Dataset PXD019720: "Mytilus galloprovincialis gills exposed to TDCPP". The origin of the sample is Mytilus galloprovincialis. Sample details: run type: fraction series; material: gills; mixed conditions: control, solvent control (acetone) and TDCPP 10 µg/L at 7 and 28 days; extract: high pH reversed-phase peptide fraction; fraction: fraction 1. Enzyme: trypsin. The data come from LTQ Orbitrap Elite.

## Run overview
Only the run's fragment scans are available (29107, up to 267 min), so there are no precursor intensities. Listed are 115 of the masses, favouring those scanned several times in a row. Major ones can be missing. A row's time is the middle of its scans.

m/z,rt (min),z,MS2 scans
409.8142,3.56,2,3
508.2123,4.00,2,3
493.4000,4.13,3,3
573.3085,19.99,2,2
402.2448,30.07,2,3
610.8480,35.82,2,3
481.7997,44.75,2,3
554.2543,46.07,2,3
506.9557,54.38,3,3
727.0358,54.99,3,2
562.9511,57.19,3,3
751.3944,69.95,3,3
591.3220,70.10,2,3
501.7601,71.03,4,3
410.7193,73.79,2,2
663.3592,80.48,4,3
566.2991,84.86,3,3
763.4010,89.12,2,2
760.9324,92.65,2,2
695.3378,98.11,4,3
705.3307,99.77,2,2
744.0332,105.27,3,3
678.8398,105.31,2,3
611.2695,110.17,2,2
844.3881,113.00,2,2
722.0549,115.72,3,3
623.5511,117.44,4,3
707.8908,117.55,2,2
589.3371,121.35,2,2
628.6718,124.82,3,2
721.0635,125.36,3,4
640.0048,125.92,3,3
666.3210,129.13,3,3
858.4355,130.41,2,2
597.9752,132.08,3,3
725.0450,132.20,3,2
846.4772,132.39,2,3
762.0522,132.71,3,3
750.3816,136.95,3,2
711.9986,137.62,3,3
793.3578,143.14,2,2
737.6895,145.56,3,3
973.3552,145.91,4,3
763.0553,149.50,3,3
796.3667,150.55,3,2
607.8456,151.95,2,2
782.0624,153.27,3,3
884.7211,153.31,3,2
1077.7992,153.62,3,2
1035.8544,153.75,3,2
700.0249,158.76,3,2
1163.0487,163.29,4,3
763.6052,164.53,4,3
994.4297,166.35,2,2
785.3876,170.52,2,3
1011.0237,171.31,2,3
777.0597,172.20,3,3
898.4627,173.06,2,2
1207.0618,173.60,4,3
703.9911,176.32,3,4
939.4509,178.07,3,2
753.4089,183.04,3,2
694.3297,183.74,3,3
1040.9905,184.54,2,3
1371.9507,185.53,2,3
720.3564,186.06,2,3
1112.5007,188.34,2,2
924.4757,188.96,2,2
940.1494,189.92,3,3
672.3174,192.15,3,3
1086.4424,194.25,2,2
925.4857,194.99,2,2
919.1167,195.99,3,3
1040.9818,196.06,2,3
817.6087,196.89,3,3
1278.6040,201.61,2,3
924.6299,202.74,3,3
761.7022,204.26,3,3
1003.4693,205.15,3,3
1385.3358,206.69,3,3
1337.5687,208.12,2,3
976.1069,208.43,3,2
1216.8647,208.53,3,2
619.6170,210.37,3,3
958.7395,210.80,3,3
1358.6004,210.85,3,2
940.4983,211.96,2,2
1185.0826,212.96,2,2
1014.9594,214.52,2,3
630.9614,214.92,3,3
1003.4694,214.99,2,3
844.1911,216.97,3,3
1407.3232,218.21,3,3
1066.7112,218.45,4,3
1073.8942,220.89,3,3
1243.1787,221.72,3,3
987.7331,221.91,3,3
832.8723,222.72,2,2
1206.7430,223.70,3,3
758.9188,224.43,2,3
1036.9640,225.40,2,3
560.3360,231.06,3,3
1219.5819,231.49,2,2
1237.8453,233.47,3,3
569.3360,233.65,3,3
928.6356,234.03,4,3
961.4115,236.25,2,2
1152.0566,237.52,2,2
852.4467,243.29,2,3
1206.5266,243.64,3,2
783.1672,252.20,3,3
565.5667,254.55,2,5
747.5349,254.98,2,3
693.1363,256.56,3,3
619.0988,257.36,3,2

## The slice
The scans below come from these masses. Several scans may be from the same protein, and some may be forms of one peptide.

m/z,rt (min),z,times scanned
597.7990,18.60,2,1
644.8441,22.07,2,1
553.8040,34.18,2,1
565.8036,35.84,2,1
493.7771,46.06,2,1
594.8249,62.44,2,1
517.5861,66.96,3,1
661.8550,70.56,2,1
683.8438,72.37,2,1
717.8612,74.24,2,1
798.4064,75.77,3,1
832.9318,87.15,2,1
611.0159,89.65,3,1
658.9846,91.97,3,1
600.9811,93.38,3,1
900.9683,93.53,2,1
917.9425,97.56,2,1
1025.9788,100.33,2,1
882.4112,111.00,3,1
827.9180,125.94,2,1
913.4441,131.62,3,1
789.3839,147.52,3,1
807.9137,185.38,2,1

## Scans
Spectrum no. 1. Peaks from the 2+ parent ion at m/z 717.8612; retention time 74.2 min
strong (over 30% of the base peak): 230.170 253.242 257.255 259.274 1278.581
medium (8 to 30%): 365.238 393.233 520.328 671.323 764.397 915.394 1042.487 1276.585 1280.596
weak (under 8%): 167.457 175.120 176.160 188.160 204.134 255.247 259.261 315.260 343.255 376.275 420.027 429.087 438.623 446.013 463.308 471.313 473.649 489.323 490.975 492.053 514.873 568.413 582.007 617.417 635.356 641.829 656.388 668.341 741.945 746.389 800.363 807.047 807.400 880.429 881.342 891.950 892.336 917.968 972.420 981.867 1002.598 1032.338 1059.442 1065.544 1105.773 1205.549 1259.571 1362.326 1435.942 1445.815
Peptide: [+229.1629]-YYDEN[+0.9840]GSK[+229.1629] - 0.99
Source protein: Glucose-6-phosphate isomerase (MGAL_10B071331, A0A8B6H328)
Fragment ions:
cleaved tag 230.170
a1 365.238
y1 376.275
b1 393.233
y2 463.308
y3 520.328
y4 635.356
b3 671.323
y5-H2O 746.389
y5 764.397
b4 800.363
b5 915.394
b6 972.420
y7 1042.487
b7 1059.442

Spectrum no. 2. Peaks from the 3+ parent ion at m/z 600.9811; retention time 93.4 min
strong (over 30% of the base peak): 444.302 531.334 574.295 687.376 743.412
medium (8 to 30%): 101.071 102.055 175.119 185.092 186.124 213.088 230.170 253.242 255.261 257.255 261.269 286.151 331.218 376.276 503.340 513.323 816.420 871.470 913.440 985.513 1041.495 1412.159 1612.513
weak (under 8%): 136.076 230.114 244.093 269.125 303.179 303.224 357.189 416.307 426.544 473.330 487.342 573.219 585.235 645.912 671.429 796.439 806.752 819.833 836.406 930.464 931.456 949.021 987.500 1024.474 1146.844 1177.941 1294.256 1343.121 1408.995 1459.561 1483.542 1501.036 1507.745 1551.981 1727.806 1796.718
Peptide: [+229.1629]-TISPDQNELEAAQR - 0.99
Source protein: Importin N-terminal domain-containing protein (MGAL_10B008018, A0A8B6EVV6)
Fragment ions:
immonium Q 101.071
immonium E 102.055
y1 175.119
int. SP 185.092
int. PD 213.088
cleaved tag 230.170
int. DQ 244.093
y2-NH3 286.151
y2 303.179
a1 303.224
b1 331.218
y3-NH3 357.189
a2 416.307
b2 444.302
a3 503.340
b3-H2O 513.323
b3 531.334
y5 574.295
y6 687.376
b5 743.412
y7 816.420
b6 871.470
y8-NH3 913.440
y8 930.464
b7 985.513
y9-NH3 1041.495

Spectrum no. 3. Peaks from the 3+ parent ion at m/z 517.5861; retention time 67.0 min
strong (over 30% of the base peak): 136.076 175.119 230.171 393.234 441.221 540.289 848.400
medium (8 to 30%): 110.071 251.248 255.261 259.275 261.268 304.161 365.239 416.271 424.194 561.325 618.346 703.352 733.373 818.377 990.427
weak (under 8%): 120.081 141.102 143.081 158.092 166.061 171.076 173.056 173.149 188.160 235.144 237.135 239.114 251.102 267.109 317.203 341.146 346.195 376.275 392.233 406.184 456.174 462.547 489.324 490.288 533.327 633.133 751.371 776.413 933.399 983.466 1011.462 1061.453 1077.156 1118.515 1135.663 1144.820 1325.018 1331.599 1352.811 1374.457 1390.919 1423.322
Peptide: [+229.1629]-YPAGDDYVHER - 0.99
Source protein: Uncharacterized protein (MGAL_10B087187, A0A8B6HFI2)
Fragment ions:
immonium H 110.071
immonium Y 136.076
y1-NH3 158.092
int. GD 173.056
y1 175.119
cleaved tag 230.171
int. VH 237.135
int. HE-CO 239.114
int. HE 267.109
y2 304.161
int. PAGD 341.146
a1 365.239
b1 393.234
y3-NH3 424.194
y3 441.221
int. PAGDD 456.174
b2 490.288
a3 533.327
y4 540.289
b3 561.325
b4 618.346
y5 703.352
b5 733.373
y6 818.377
b6 848.400
y7 933.399
a7 983.466
y8 990.427
b7 1011.462

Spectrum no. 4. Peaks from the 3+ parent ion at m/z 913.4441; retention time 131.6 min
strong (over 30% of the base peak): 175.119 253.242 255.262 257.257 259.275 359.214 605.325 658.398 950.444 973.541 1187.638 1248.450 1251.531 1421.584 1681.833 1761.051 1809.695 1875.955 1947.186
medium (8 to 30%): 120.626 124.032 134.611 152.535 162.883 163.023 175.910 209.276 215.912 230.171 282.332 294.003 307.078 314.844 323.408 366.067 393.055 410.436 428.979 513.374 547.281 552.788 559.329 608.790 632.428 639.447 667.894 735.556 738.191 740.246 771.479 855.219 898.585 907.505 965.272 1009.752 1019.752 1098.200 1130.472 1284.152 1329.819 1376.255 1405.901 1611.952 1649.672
Peptide: [+229.1629]-ELSVLSDVDSGRGEDTEDTLSER - 0.90
Source protein: Uncharacterized protein (MGAL_10B041089, A0A8B6EN31)
Fragment ions:
y1 175.119
cleaved tag 230.171
b1 359.214
b3 559.329
y5 605.325
b4 658.398
b5 771.479
y8 950.444
b7 973.541
b9 1187.638
y11 1251.531

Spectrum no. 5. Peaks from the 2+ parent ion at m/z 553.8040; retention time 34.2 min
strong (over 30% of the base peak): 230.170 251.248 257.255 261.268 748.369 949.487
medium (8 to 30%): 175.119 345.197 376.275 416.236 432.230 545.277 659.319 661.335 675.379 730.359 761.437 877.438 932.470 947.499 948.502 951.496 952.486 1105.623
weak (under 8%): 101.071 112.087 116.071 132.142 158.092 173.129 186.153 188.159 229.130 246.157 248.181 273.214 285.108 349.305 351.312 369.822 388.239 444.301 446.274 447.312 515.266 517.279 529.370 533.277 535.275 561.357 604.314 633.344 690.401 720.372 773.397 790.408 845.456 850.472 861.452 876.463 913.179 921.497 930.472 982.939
Peptide: [+229.1629]-SDTQSIAR - 0.99
Source protein: Glycerol-3-phosphate dehydrogenase (MGAL_10B063927, A0A8B6FJG6)
Fragment ions:
immonium Q 101.071
immonium R-NH3 112.087
y1-NH3 158.092
y1 175.119
y2-NH3 229.130
cleaved tag 230.170
y2 246.157
b2 432.230
y4 446.274
b3-H2O 515.266
b3 533.277
a4 633.344
b4 661.335
y6 675.379
a5 720.372
b5-H2O 730.359
b5 748.369
y7 790.408
b6 861.452

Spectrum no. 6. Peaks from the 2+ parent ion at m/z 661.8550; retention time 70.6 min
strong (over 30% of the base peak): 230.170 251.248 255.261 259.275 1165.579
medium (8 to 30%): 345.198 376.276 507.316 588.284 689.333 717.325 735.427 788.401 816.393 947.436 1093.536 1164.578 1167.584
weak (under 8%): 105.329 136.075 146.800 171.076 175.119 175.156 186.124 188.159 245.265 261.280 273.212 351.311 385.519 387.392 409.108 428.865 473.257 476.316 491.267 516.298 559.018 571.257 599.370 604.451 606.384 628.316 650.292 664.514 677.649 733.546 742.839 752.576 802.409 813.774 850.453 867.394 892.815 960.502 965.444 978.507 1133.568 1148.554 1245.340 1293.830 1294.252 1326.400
Peptide: [+229.1629]-DQDEVMK[+229.1629] - 0.99
Source protein: VWFA domain-containing protein (MGAL_10B053114, A0A8B6EJF4)
Fragment ions:
cleaved tag 230.170
b1 345.198
y1 376.276
b2 473.257
y2 507.316
b3-NH3 571.257
b3 588.284
y3 606.384
a4 689.333
b4 717.325
y4 735.427
a5 788.401
b5 816.393
y5 850.453
b6 947.436
y6-H2O 960.502
y6 978.507

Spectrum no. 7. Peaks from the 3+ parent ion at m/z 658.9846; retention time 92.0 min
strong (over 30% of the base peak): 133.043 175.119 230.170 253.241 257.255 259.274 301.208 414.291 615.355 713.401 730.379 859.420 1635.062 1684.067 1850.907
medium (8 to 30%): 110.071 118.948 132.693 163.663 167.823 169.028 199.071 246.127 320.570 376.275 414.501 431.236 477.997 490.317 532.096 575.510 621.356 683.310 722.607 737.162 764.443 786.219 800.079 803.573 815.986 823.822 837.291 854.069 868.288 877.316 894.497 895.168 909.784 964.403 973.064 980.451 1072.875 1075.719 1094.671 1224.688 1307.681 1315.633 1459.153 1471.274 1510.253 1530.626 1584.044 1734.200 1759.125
Peptide: [+229.1629]-ALPSDNC[+57.0215]EEDAIQQR - 0.99
Source protein: MACPF domain-containing protein (MGAL_10B013699, A0A8B6FYU4)
Fragment ions:
immonium C(cam) 133.043
y1 175.119
cleaved tag 230.170
b1 301.208
b2 414.291
y3 431.236
y5 615.355
b5 713.401
y6 730.379
y7 859.420

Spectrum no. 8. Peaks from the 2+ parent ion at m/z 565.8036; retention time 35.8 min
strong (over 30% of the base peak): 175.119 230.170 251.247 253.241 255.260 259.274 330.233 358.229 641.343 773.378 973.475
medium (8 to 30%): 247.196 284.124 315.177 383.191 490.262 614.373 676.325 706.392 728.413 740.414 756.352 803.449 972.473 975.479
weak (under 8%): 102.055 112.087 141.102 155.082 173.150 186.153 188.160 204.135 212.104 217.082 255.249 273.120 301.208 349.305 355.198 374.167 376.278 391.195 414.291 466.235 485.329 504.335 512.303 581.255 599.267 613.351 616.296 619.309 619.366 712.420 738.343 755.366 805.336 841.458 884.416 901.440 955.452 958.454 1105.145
Peptide: [+229.1629]-QPGEVTDR - 0.99
Source protein: EF-hand domain-containing family member C2 (MGAL_10B086786, A0A8B6FB46)
Fragment ions:
immonium E 102.055
immonium R-NH3 112.087
y1 175.119
cleaved tag 230.170
y2-NH3 273.120
int. PGE 284.124
a1 330.233
b1 358.229
y3-NH3 374.167
int. PGEV 383.191
y3 391.195
y4 490.262
b3 512.303
int. PGEVTD 599.267
a4 613.351
y5 619.309
b4 641.343
y6 676.325
a5 712.420
b5 740.414
y7-H2O 755.366
y7-NH3 756.352
y7 773.378
b6 841.458

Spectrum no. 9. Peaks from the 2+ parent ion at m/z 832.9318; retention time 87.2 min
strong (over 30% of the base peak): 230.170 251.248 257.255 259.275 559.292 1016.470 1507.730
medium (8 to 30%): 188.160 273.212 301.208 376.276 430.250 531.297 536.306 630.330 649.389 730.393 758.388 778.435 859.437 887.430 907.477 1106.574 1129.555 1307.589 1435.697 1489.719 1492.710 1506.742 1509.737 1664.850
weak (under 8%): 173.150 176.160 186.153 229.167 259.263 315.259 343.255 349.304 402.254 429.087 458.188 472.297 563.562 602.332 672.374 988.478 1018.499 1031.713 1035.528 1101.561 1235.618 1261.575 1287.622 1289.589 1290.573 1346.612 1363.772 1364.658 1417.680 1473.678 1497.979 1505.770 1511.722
Peptide: [+229.1629]-AEEAQEELC[+57.0215]K[+229.1629] - 0.99
Source protein: ADP-ribosylation factor 1 (MGAL_10B027384, A0A8B6D0Q7)
Fragment ions:
cleaved tag 230.170
a1 273.212
b1 301.208
y1 376.276
a2 402.254
b2 430.250
int. EEAQ 458.188
a3 531.297
y2 536.306
b3 559.292
a4 602.332
b4 630.330
y3 649.389
a5 730.393
b5 758.388
y4 778.435
a6 859.437
b6 887.430
y5 907.477
a7 988.478
b7 1016.470
y6-NH3 1018.499
y6 1035.528
a8 1101.561
y7 1106.574
b8 1129.555
y8 1235.618
b9 1289.589
y9 1364.658
prec 1664.850

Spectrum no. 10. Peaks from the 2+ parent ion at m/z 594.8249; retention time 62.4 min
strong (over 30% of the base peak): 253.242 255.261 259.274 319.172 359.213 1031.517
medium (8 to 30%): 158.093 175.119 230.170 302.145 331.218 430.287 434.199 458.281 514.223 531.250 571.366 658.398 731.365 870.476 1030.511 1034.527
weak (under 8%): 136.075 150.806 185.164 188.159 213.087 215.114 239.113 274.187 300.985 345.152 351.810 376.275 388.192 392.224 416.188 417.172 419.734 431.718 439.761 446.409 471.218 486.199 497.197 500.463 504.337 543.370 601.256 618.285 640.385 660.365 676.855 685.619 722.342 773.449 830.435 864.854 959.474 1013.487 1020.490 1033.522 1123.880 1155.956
Peptide: [+229.1629]-EVISPN[+0.9840]SGR - 0.99
Source protein: EF-hand domain-containing family member C2 (MGAL_10B086786, A0A8B6FB46)
Fragment ions:
y1-NH3 158.093
y1 175.119
int. PN[+0.9840] 213.087
y2-NH3 215.114
cleaved tag 230.170
y3-NH3 302.145
y3 319.172
a1 331.218
b1 359.213
y4-H2O 416.188
y4-NH3 417.172
a2 430.287
y4 434.199
b2 458.281
y5-NH3 514.223
y5 531.250
a3 543.370
b3 571.366
y6-NH3 601.256
y6 618.285
b4-H2O 640.385
b4 658.398
y7 731.365
y8 830.435
b6 870.476

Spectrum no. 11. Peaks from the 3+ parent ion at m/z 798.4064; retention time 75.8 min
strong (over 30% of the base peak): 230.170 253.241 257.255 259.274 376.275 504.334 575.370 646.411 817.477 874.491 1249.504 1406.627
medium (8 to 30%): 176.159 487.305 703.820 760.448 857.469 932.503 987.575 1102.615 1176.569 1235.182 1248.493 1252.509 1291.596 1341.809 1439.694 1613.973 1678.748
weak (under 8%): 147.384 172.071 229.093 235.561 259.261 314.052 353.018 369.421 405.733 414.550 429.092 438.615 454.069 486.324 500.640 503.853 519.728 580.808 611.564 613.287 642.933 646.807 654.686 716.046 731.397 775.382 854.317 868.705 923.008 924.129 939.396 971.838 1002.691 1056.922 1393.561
Peptide: [+229.1629]-K[+229.1629]DDDEDDDIGGNAAQK[+229.1629] - 0.99
Source protein: Kinesin-like protein (MGAL_10B045046, A0A8B6GL53)
Fragment ions:
int. GN 172.071
int. GGN 229.093
cleaved tag 230.170
y1 376.275
y2-H2O 486.324
y2-NH3 487.305
y2 504.334
y3 575.370
y4 646.411
b8++ 703.820
y5 760.448
b3 817.477
y7-NH3 857.469
y7 874.491
b4 932.503
y8 987.575
y9 1102.615
b6 1176.569
b7 1291.596
b8 1406.627

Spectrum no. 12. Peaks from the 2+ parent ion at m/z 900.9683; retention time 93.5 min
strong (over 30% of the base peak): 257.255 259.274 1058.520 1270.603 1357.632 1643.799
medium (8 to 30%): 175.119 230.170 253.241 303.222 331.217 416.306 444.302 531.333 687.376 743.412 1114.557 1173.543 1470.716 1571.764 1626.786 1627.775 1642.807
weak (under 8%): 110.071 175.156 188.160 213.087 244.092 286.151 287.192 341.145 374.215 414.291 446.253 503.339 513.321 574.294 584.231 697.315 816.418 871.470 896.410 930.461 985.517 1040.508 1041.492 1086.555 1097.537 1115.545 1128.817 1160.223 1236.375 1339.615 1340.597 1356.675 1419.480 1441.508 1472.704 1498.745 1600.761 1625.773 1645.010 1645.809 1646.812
Same neutral mass as scan 2, at another charge and at about the same time. Recurring here: scan 2's b5, b6, b7, y1, y5, y6, y7 and y8.
Peptide: [+229.1629]-TISPDQNELEAAQR - 0.99
Source protein: Importin N-terminal domain-containing protein (MGAL_10B008018, A0A8B6EVV6)
Fragment ions:
y1 175.119
int. PD 213.087
cleaved tag 230.170
int. DQ 244.092
y2-NH3 286.151
a1 303.222
b1 331.217
int. PDQ 341.145
y3 374.215
a2 416.306
b2 444.302
a3 503.339
b3-H2O 513.321
b3 531.333
y5 574.294
int. PDQNE 584.231
y6 687.376
int. PDQNEL 697.315
b5 743.412
y7 816.418
b6 871.470
y8 930.461
b7 985.517
y9-H2O 1040.508
y9-NH3 1041.492
y9 1058.520
a8 1086.555
b8-NH3 1097.537
b8 1114.557
y10 1173.543
y11 1270.603
y12-H2O 1339.615
y12-NH3 1340.597
b10 1356.675
y12 1357.632
y13 1470.716
b12 1498.745

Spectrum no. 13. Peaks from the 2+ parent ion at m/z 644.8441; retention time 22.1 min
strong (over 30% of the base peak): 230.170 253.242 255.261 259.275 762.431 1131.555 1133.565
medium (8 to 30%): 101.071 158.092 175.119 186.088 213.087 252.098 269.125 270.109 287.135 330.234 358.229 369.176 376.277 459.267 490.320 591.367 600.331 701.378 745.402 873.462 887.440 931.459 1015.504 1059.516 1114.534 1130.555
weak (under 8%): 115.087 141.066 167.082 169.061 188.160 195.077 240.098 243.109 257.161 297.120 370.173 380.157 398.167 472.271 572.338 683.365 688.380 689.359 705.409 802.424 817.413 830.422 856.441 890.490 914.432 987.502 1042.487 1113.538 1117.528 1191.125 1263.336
Peptide: [+229.1629]-QNQTEGQVR - 0.99
Source protein: Bifunctional polynucleotide phosphatase/kinase (MGAL_10B068040, A0A8B6GZQ1)
Fragment ions:
immonium Q 101.071
y1-NH3 158.092
y1 175.119
cleaved tag 230.170
y2-NH3 257.161
a1 330.234
b1 358.229
y4 459.267
b2 472.271
a3 572.338
b3 600.331
b4-H2O 683.365
y6 689.359
b4 701.378
a5 802.424
y7 817.413
b5 830.422
b6 887.440
y8-NH3 914.432
y8 931.459
a7 987.502
b7 1015.504

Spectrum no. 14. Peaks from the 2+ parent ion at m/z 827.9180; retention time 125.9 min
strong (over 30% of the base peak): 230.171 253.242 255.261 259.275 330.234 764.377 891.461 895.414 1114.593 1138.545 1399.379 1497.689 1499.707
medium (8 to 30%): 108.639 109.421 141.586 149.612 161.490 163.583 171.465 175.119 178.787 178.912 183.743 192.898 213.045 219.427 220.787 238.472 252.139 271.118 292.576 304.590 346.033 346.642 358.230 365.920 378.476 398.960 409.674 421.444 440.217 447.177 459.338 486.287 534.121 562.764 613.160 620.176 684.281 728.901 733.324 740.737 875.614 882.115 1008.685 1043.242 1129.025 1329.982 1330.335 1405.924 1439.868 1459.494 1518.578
Peptide: [+229.1629]-QQYDMIELTER - 0.98
Source protein: Troponin T, fast skeletal muscle (MGAL_10B040486, A0A8B6H8S1)
Fragment ions:
y1 175.119
cleaved tag 230.171
a1 330.234
b1 358.230
b2 486.287
b4 764.377
y7 891.461
b5 895.414

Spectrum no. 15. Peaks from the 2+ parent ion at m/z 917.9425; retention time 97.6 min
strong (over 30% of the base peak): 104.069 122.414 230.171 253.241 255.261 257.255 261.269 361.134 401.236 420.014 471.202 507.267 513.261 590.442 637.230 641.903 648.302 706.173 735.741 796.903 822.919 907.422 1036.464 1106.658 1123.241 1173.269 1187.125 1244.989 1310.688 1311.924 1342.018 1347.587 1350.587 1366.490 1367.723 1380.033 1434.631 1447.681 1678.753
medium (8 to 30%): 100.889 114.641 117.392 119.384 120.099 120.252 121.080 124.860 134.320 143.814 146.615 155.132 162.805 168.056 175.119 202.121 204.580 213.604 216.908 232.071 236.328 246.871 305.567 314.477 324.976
Peptide: [+229.1629]-GNPVSDEGEVDQGFR - 0.90
Source protein: MACPF domain-containing protein (MGAL_10B013699, A0A8B6FYU4)
Fragment ions:
y1 175.119
cleaved tag 230.171
b2 401.236
y4 507.267
y8 907.422
y9 1036.464
y13 1434.631

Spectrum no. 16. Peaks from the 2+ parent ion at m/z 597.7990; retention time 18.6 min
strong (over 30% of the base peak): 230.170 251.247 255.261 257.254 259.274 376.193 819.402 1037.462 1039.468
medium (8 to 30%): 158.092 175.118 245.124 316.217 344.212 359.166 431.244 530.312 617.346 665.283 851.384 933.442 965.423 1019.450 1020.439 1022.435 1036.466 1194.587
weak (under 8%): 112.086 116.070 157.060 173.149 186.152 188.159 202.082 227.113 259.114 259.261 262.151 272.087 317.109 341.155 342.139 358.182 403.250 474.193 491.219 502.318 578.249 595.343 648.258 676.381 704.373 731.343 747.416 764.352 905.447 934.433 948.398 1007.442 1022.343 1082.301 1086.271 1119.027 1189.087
Peptide: [+229.1629]-NSVSSDNSR - 0.99
Source protein: Uncharacterized protein (AM593_03328, A0A3L5TSG4)
Fragment ions:
immonium R-NH3 112.086
y1-NH3 158.092
y1 175.118
cleaved tag 230.170
y2-NH3 245.124
y2 262.151
a1 316.217
int. SDN 317.109
b1 344.212
y3-H2O 358.182
y3-NH3 359.166
y3 376.193
a2 403.250
b2 431.244
y4-NH3 474.193
y4 491.219
a3 502.318
b3 530.312
y5 578.249
b4 617.346
y6-NH3 648.258
y6 665.283
a5 676.381
b5 704.373
y7 764.352
b6 819.402
y8 851.384
a7 905.447
b7 933.442
prec 1194.587

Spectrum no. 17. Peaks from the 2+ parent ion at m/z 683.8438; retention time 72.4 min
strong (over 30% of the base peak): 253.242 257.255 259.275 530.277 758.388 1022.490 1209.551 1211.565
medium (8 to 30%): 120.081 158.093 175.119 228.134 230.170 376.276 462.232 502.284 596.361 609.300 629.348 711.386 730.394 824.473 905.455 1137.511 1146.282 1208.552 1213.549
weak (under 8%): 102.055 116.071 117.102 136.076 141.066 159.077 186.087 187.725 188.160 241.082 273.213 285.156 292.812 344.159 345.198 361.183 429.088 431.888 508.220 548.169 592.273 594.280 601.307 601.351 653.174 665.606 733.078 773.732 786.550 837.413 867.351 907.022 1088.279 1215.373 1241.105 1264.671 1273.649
Peptide: [+229.1629]-DGQVEFTGER - 0.99
Source protein: Alkylglycerone-phosphate synthase (MGAL_10B028680, A0A8B6D7H3)
Fragment ions:
immonium E 102.055
immonium F 120.081
y1-NH3 158.093
y1 175.119
cleaved tag 230.170
int. GQV 285.156
y3-NH3 344.159
b1 345.198
y3 361.183
y4 462.232
a3 502.284
b3 530.277
y5-NH3 592.273
a4 601.351
y5 609.300
b4 629.348
a5 730.394
b5 758.388
y7 837.413
b6 905.455
y9 1022.490

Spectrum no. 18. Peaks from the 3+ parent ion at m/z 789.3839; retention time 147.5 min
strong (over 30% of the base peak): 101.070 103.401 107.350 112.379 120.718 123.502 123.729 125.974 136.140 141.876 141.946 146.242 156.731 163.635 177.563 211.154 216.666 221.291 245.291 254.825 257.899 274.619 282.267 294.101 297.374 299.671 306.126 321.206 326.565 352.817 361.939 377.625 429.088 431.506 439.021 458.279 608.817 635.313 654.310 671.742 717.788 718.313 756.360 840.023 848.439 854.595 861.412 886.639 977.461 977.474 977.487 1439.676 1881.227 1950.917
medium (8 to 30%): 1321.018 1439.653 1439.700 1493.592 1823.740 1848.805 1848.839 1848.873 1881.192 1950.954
Peptide: [+229.1629]-EVFNEELEASQPEPTDFR - 0.90
Source protein: Sperm-associated antigen 8 (MGAL_10B089814, A0A8B6HUQ2)
Fragment ions:
immonium Q 101.070
b2 458.279
y5 635.313
b5 848.439
y7 861.412
b6 977.474

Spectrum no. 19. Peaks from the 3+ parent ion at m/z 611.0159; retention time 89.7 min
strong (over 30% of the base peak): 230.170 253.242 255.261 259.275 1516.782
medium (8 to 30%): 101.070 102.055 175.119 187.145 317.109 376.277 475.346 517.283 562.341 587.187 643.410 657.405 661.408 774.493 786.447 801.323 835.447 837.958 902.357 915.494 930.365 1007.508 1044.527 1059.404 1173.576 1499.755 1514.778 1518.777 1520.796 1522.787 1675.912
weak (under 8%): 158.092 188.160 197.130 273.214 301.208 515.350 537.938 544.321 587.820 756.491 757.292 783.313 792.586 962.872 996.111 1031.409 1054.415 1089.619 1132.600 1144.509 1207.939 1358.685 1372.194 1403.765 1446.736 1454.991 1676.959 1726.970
Peptide: [+229.1629]-AK[+229.1629]EEEELQQLR - 0.90
Source protein: Troponin T, fast skeletal muscle (MGAL_10B040486, A0A8B6H8S1)
Fragment ions:
immonium Q 101.070
immonium E 102.055
y1-NH3 158.092
y1 175.119
cleaved tag 230.170
a1 273.214
b1 301.208
y4 544.321
b6++ 587.820
y5 657.405
y6 786.447
y7 915.494
y8 1044.527
y9 1173.576

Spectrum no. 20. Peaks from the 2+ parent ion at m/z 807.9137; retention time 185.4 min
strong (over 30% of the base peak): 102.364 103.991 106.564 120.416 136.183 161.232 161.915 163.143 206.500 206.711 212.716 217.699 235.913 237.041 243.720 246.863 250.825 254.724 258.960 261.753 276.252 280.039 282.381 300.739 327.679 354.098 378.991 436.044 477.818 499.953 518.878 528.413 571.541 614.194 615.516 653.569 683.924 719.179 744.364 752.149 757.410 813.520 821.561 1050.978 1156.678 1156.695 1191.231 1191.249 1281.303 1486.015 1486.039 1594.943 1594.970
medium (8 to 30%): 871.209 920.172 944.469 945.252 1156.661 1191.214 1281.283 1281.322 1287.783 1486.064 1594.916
Peptide: no confident match

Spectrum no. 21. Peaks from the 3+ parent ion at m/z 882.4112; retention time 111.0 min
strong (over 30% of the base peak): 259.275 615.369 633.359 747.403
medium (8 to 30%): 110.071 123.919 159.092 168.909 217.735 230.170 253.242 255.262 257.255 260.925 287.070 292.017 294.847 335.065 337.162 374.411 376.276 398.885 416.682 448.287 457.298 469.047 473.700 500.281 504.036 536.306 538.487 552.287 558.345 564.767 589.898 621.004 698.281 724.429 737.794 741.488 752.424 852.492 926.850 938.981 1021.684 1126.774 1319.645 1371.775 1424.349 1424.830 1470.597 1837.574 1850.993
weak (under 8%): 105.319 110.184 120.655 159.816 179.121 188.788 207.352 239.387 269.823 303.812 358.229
Peptide: [+229.1629]-QVTGHEELDDDDEWNPC[+57.0215]K[+229.1629] - 0.99
Source protein: Importin N-terminal domain-containing protein (MGAL_10B008018, A0A8B6EVV6)
Fragment ions:
immonium H 110.071
immonium W 159.092
cleaved tag 230.170
b1 358.229
y1 376.276
b2 457.298
y2 536.306
b3 558.345
b4 615.369
y3 633.359
a5 724.429
y4 747.403
b5 752.424

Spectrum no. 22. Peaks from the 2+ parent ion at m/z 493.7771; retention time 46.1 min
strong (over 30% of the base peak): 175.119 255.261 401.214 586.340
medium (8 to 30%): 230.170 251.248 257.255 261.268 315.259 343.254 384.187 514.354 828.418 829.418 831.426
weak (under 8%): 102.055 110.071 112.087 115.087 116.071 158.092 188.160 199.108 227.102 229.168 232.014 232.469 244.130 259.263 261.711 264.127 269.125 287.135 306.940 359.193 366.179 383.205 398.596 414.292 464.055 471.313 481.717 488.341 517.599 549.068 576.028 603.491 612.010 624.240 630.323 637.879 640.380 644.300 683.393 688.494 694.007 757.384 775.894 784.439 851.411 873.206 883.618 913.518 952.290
Peptide: [+229.1629]-IAGDPER - 0.95
Source protein: VWFA domain-containing protein (MGAL_10B053114, A0A8B6EJF4)
Fragment ions:
immonium E 102.055
immonium R-NH3 112.087
y1-NH3 158.092
y1 175.119
int. PE-CO 199.108
int. PE 227.102
cleaved tag 230.170
y5++ 287.135
a1 315.259
b1 343.254
y3-H2O 383.205
y3-NH3 384.187
y3 401.214
b2 414.292
b3 471.313
b4 586.340
y6 644.300
b5 683.393

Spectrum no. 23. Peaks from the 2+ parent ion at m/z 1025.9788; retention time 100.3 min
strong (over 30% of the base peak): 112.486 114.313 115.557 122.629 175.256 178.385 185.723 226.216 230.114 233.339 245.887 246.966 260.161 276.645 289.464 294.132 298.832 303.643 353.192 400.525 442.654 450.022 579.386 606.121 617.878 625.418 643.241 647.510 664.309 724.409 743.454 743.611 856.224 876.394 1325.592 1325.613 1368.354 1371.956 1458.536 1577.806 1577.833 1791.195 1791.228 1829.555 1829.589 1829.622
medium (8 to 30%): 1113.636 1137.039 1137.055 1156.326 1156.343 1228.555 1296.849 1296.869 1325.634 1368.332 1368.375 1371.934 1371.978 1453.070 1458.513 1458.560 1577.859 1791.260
Peptide: [+42.0106]-ATQQSPAPPGPTPDEC[+57.0215]SIR - 0.60
Source protein: Kinesin-like protein (MGAL_10B045046, A0A8B6GL53), if the peptide is right
Fragment ions:
y5 664.309
y7 876.394
y11 1228.555
y12 1325.613

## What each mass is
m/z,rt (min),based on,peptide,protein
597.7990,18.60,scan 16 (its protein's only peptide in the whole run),[+229.1629]-NSVSSDNSR,Uncharacterized protein (A0A3L5TSG4) (rests on one peptide)
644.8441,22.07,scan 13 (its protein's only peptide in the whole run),[+229.1629]-QNQTEGQVR,Bifunctional polynucleotide phosphatase/kinase (A0A8B6GZQ1) (rests on one peptide)
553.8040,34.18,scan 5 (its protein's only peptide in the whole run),[+229.1629]-SDTQSIAR,Glycerol-3-phosphate dehydrogenase (A0A8B6FJG6) (rests on one peptide)
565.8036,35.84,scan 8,[+229.1629]-QPGEVTDR,EF-hand domain-containing family member C2 (A0A8B6FB46)
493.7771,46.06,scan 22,[+229.1629]-IAGDPER,VWFA domain-containing protein (A0A8B6EJF4)
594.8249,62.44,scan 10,[+229.1629]-EVISPN[+0.9840]SGR,EF-hand domain-containing family member C2 (A0A8B6FB46)
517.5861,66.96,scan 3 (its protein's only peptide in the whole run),[+229.1629]-YPAGDDYVHER,Uncharacterized protein (A0A8B6HFI2) (rests on one peptide)
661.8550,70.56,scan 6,[+229.1629]-DQDEVMK[+229.1629],VWFA domain-containing protein (A0A8B6EJF4)
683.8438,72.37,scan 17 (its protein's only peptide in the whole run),[+229.1629]-DGQVEFTGER,Alkylglycerone-phosphate synthase (A0A8B6D7H3) (rests on one peptide)
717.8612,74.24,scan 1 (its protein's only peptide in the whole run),[+229.1629]-YYDEN[+0.9840]GSK[+229.1629],Glucose-6-phosphate isomerase (A0A8B6H328) (rests on one peptide)
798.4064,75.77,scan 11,[+229.1629]-K[+229.1629]DDDEDDDIGGNAAQK[+229.1629],Kinesin-like protein (A0A8B6GL53)
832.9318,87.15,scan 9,[+229.1629]-AEEAQEELC[+57.0215]K[+229.1629],ADP-ribosylation factor 1 (A0A8B6D0Q7)
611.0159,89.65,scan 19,[+229.1629]-AK[+229.1629]EEEELQQLR,"Troponin T, fast skeletal muscle (A0A8B6H8S1)"
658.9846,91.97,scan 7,[+229.1629]-ALPSDNC[+57.0215]EEDAIQQR,MACPF domain-containing protein (A0A8B6FYU4)
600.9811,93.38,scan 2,[+229.1629]-TISPDQNELEAAQR,Importin N-terminal domain-containing protein (A0A8B6EVV6)
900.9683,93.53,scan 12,[+229.1629]-TISPDQNELEAAQR,Importin N-terminal domain-containing protein (A0A8B6EVV6)
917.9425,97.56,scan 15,[+229.1629]-GNPVSDEGEVDQGFR,MACPF domain-containing protein (A0A8B6FYU4)
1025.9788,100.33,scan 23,[+42.0106]-ATQQSPAPPGPTPDEC[+57.0215]SIR (uncertain),"Kinesin-like protein (A0A8B6GL53), if the peptide is right"
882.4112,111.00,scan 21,[+229.1629]-QVTGHEELDDDDEWNPC[+57.0215]K[+229.1629],Importin N-terminal domain-containing protein (A0A8B6EVV6)
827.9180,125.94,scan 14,[+229.1629]-QQYDMIELTER,"Troponin T, fast skeletal muscle (A0A8B6H8S1)"
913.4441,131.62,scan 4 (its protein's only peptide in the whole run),[+229.1629]-ELSVLSDVDSGRGEDTEDTLSER,Uncharacterized protein (A0A8B6EN31) (rests on one peptide)
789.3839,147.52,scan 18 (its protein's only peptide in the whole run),[+229.1629]-EVFNEELEASQPEPTDFR,Sperm-associated antigen 8 (A0A8B6HUQ2) (rests on one peptide)
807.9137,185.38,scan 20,not assigned,-

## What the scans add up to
- Scans 2, 12 and 21: 2 peptides of Importin N-terminal domain-containing protein (MGAL_10B008018, A0A8B6EVV6). These scans cover residues 10-23 and 336-353 of its 993 residues.
- Scans 6 and 22: 2 peptides of VWFA domain-containing protein (MGAL_10B053114, A0A8B6EJF4). These scans cover residues 178-184 and 290-296 of its 432 residues.
- Scans 7 and 15: 2 peptides of MACPF domain-containing protein (MGAL_10B013699, A0A8B6FYU4). These scans cover residues 109-123 and 246-260 of its 1112 residues.
- Scans 8 and 10: 2 peptides of EF-hand domain-containing family member C2 (MGAL_10B086786, A0A8B6FB46). These scans cover residues 276-284 and 305-312 of its 757 residues.
- Scans 14 and 19: 2 peptides of Troponin T, fast skeletal muscle (MGAL_10B040486, A0A8B6H8S1). These scans cover residues 58-68 and 221-231 of its 323 residues.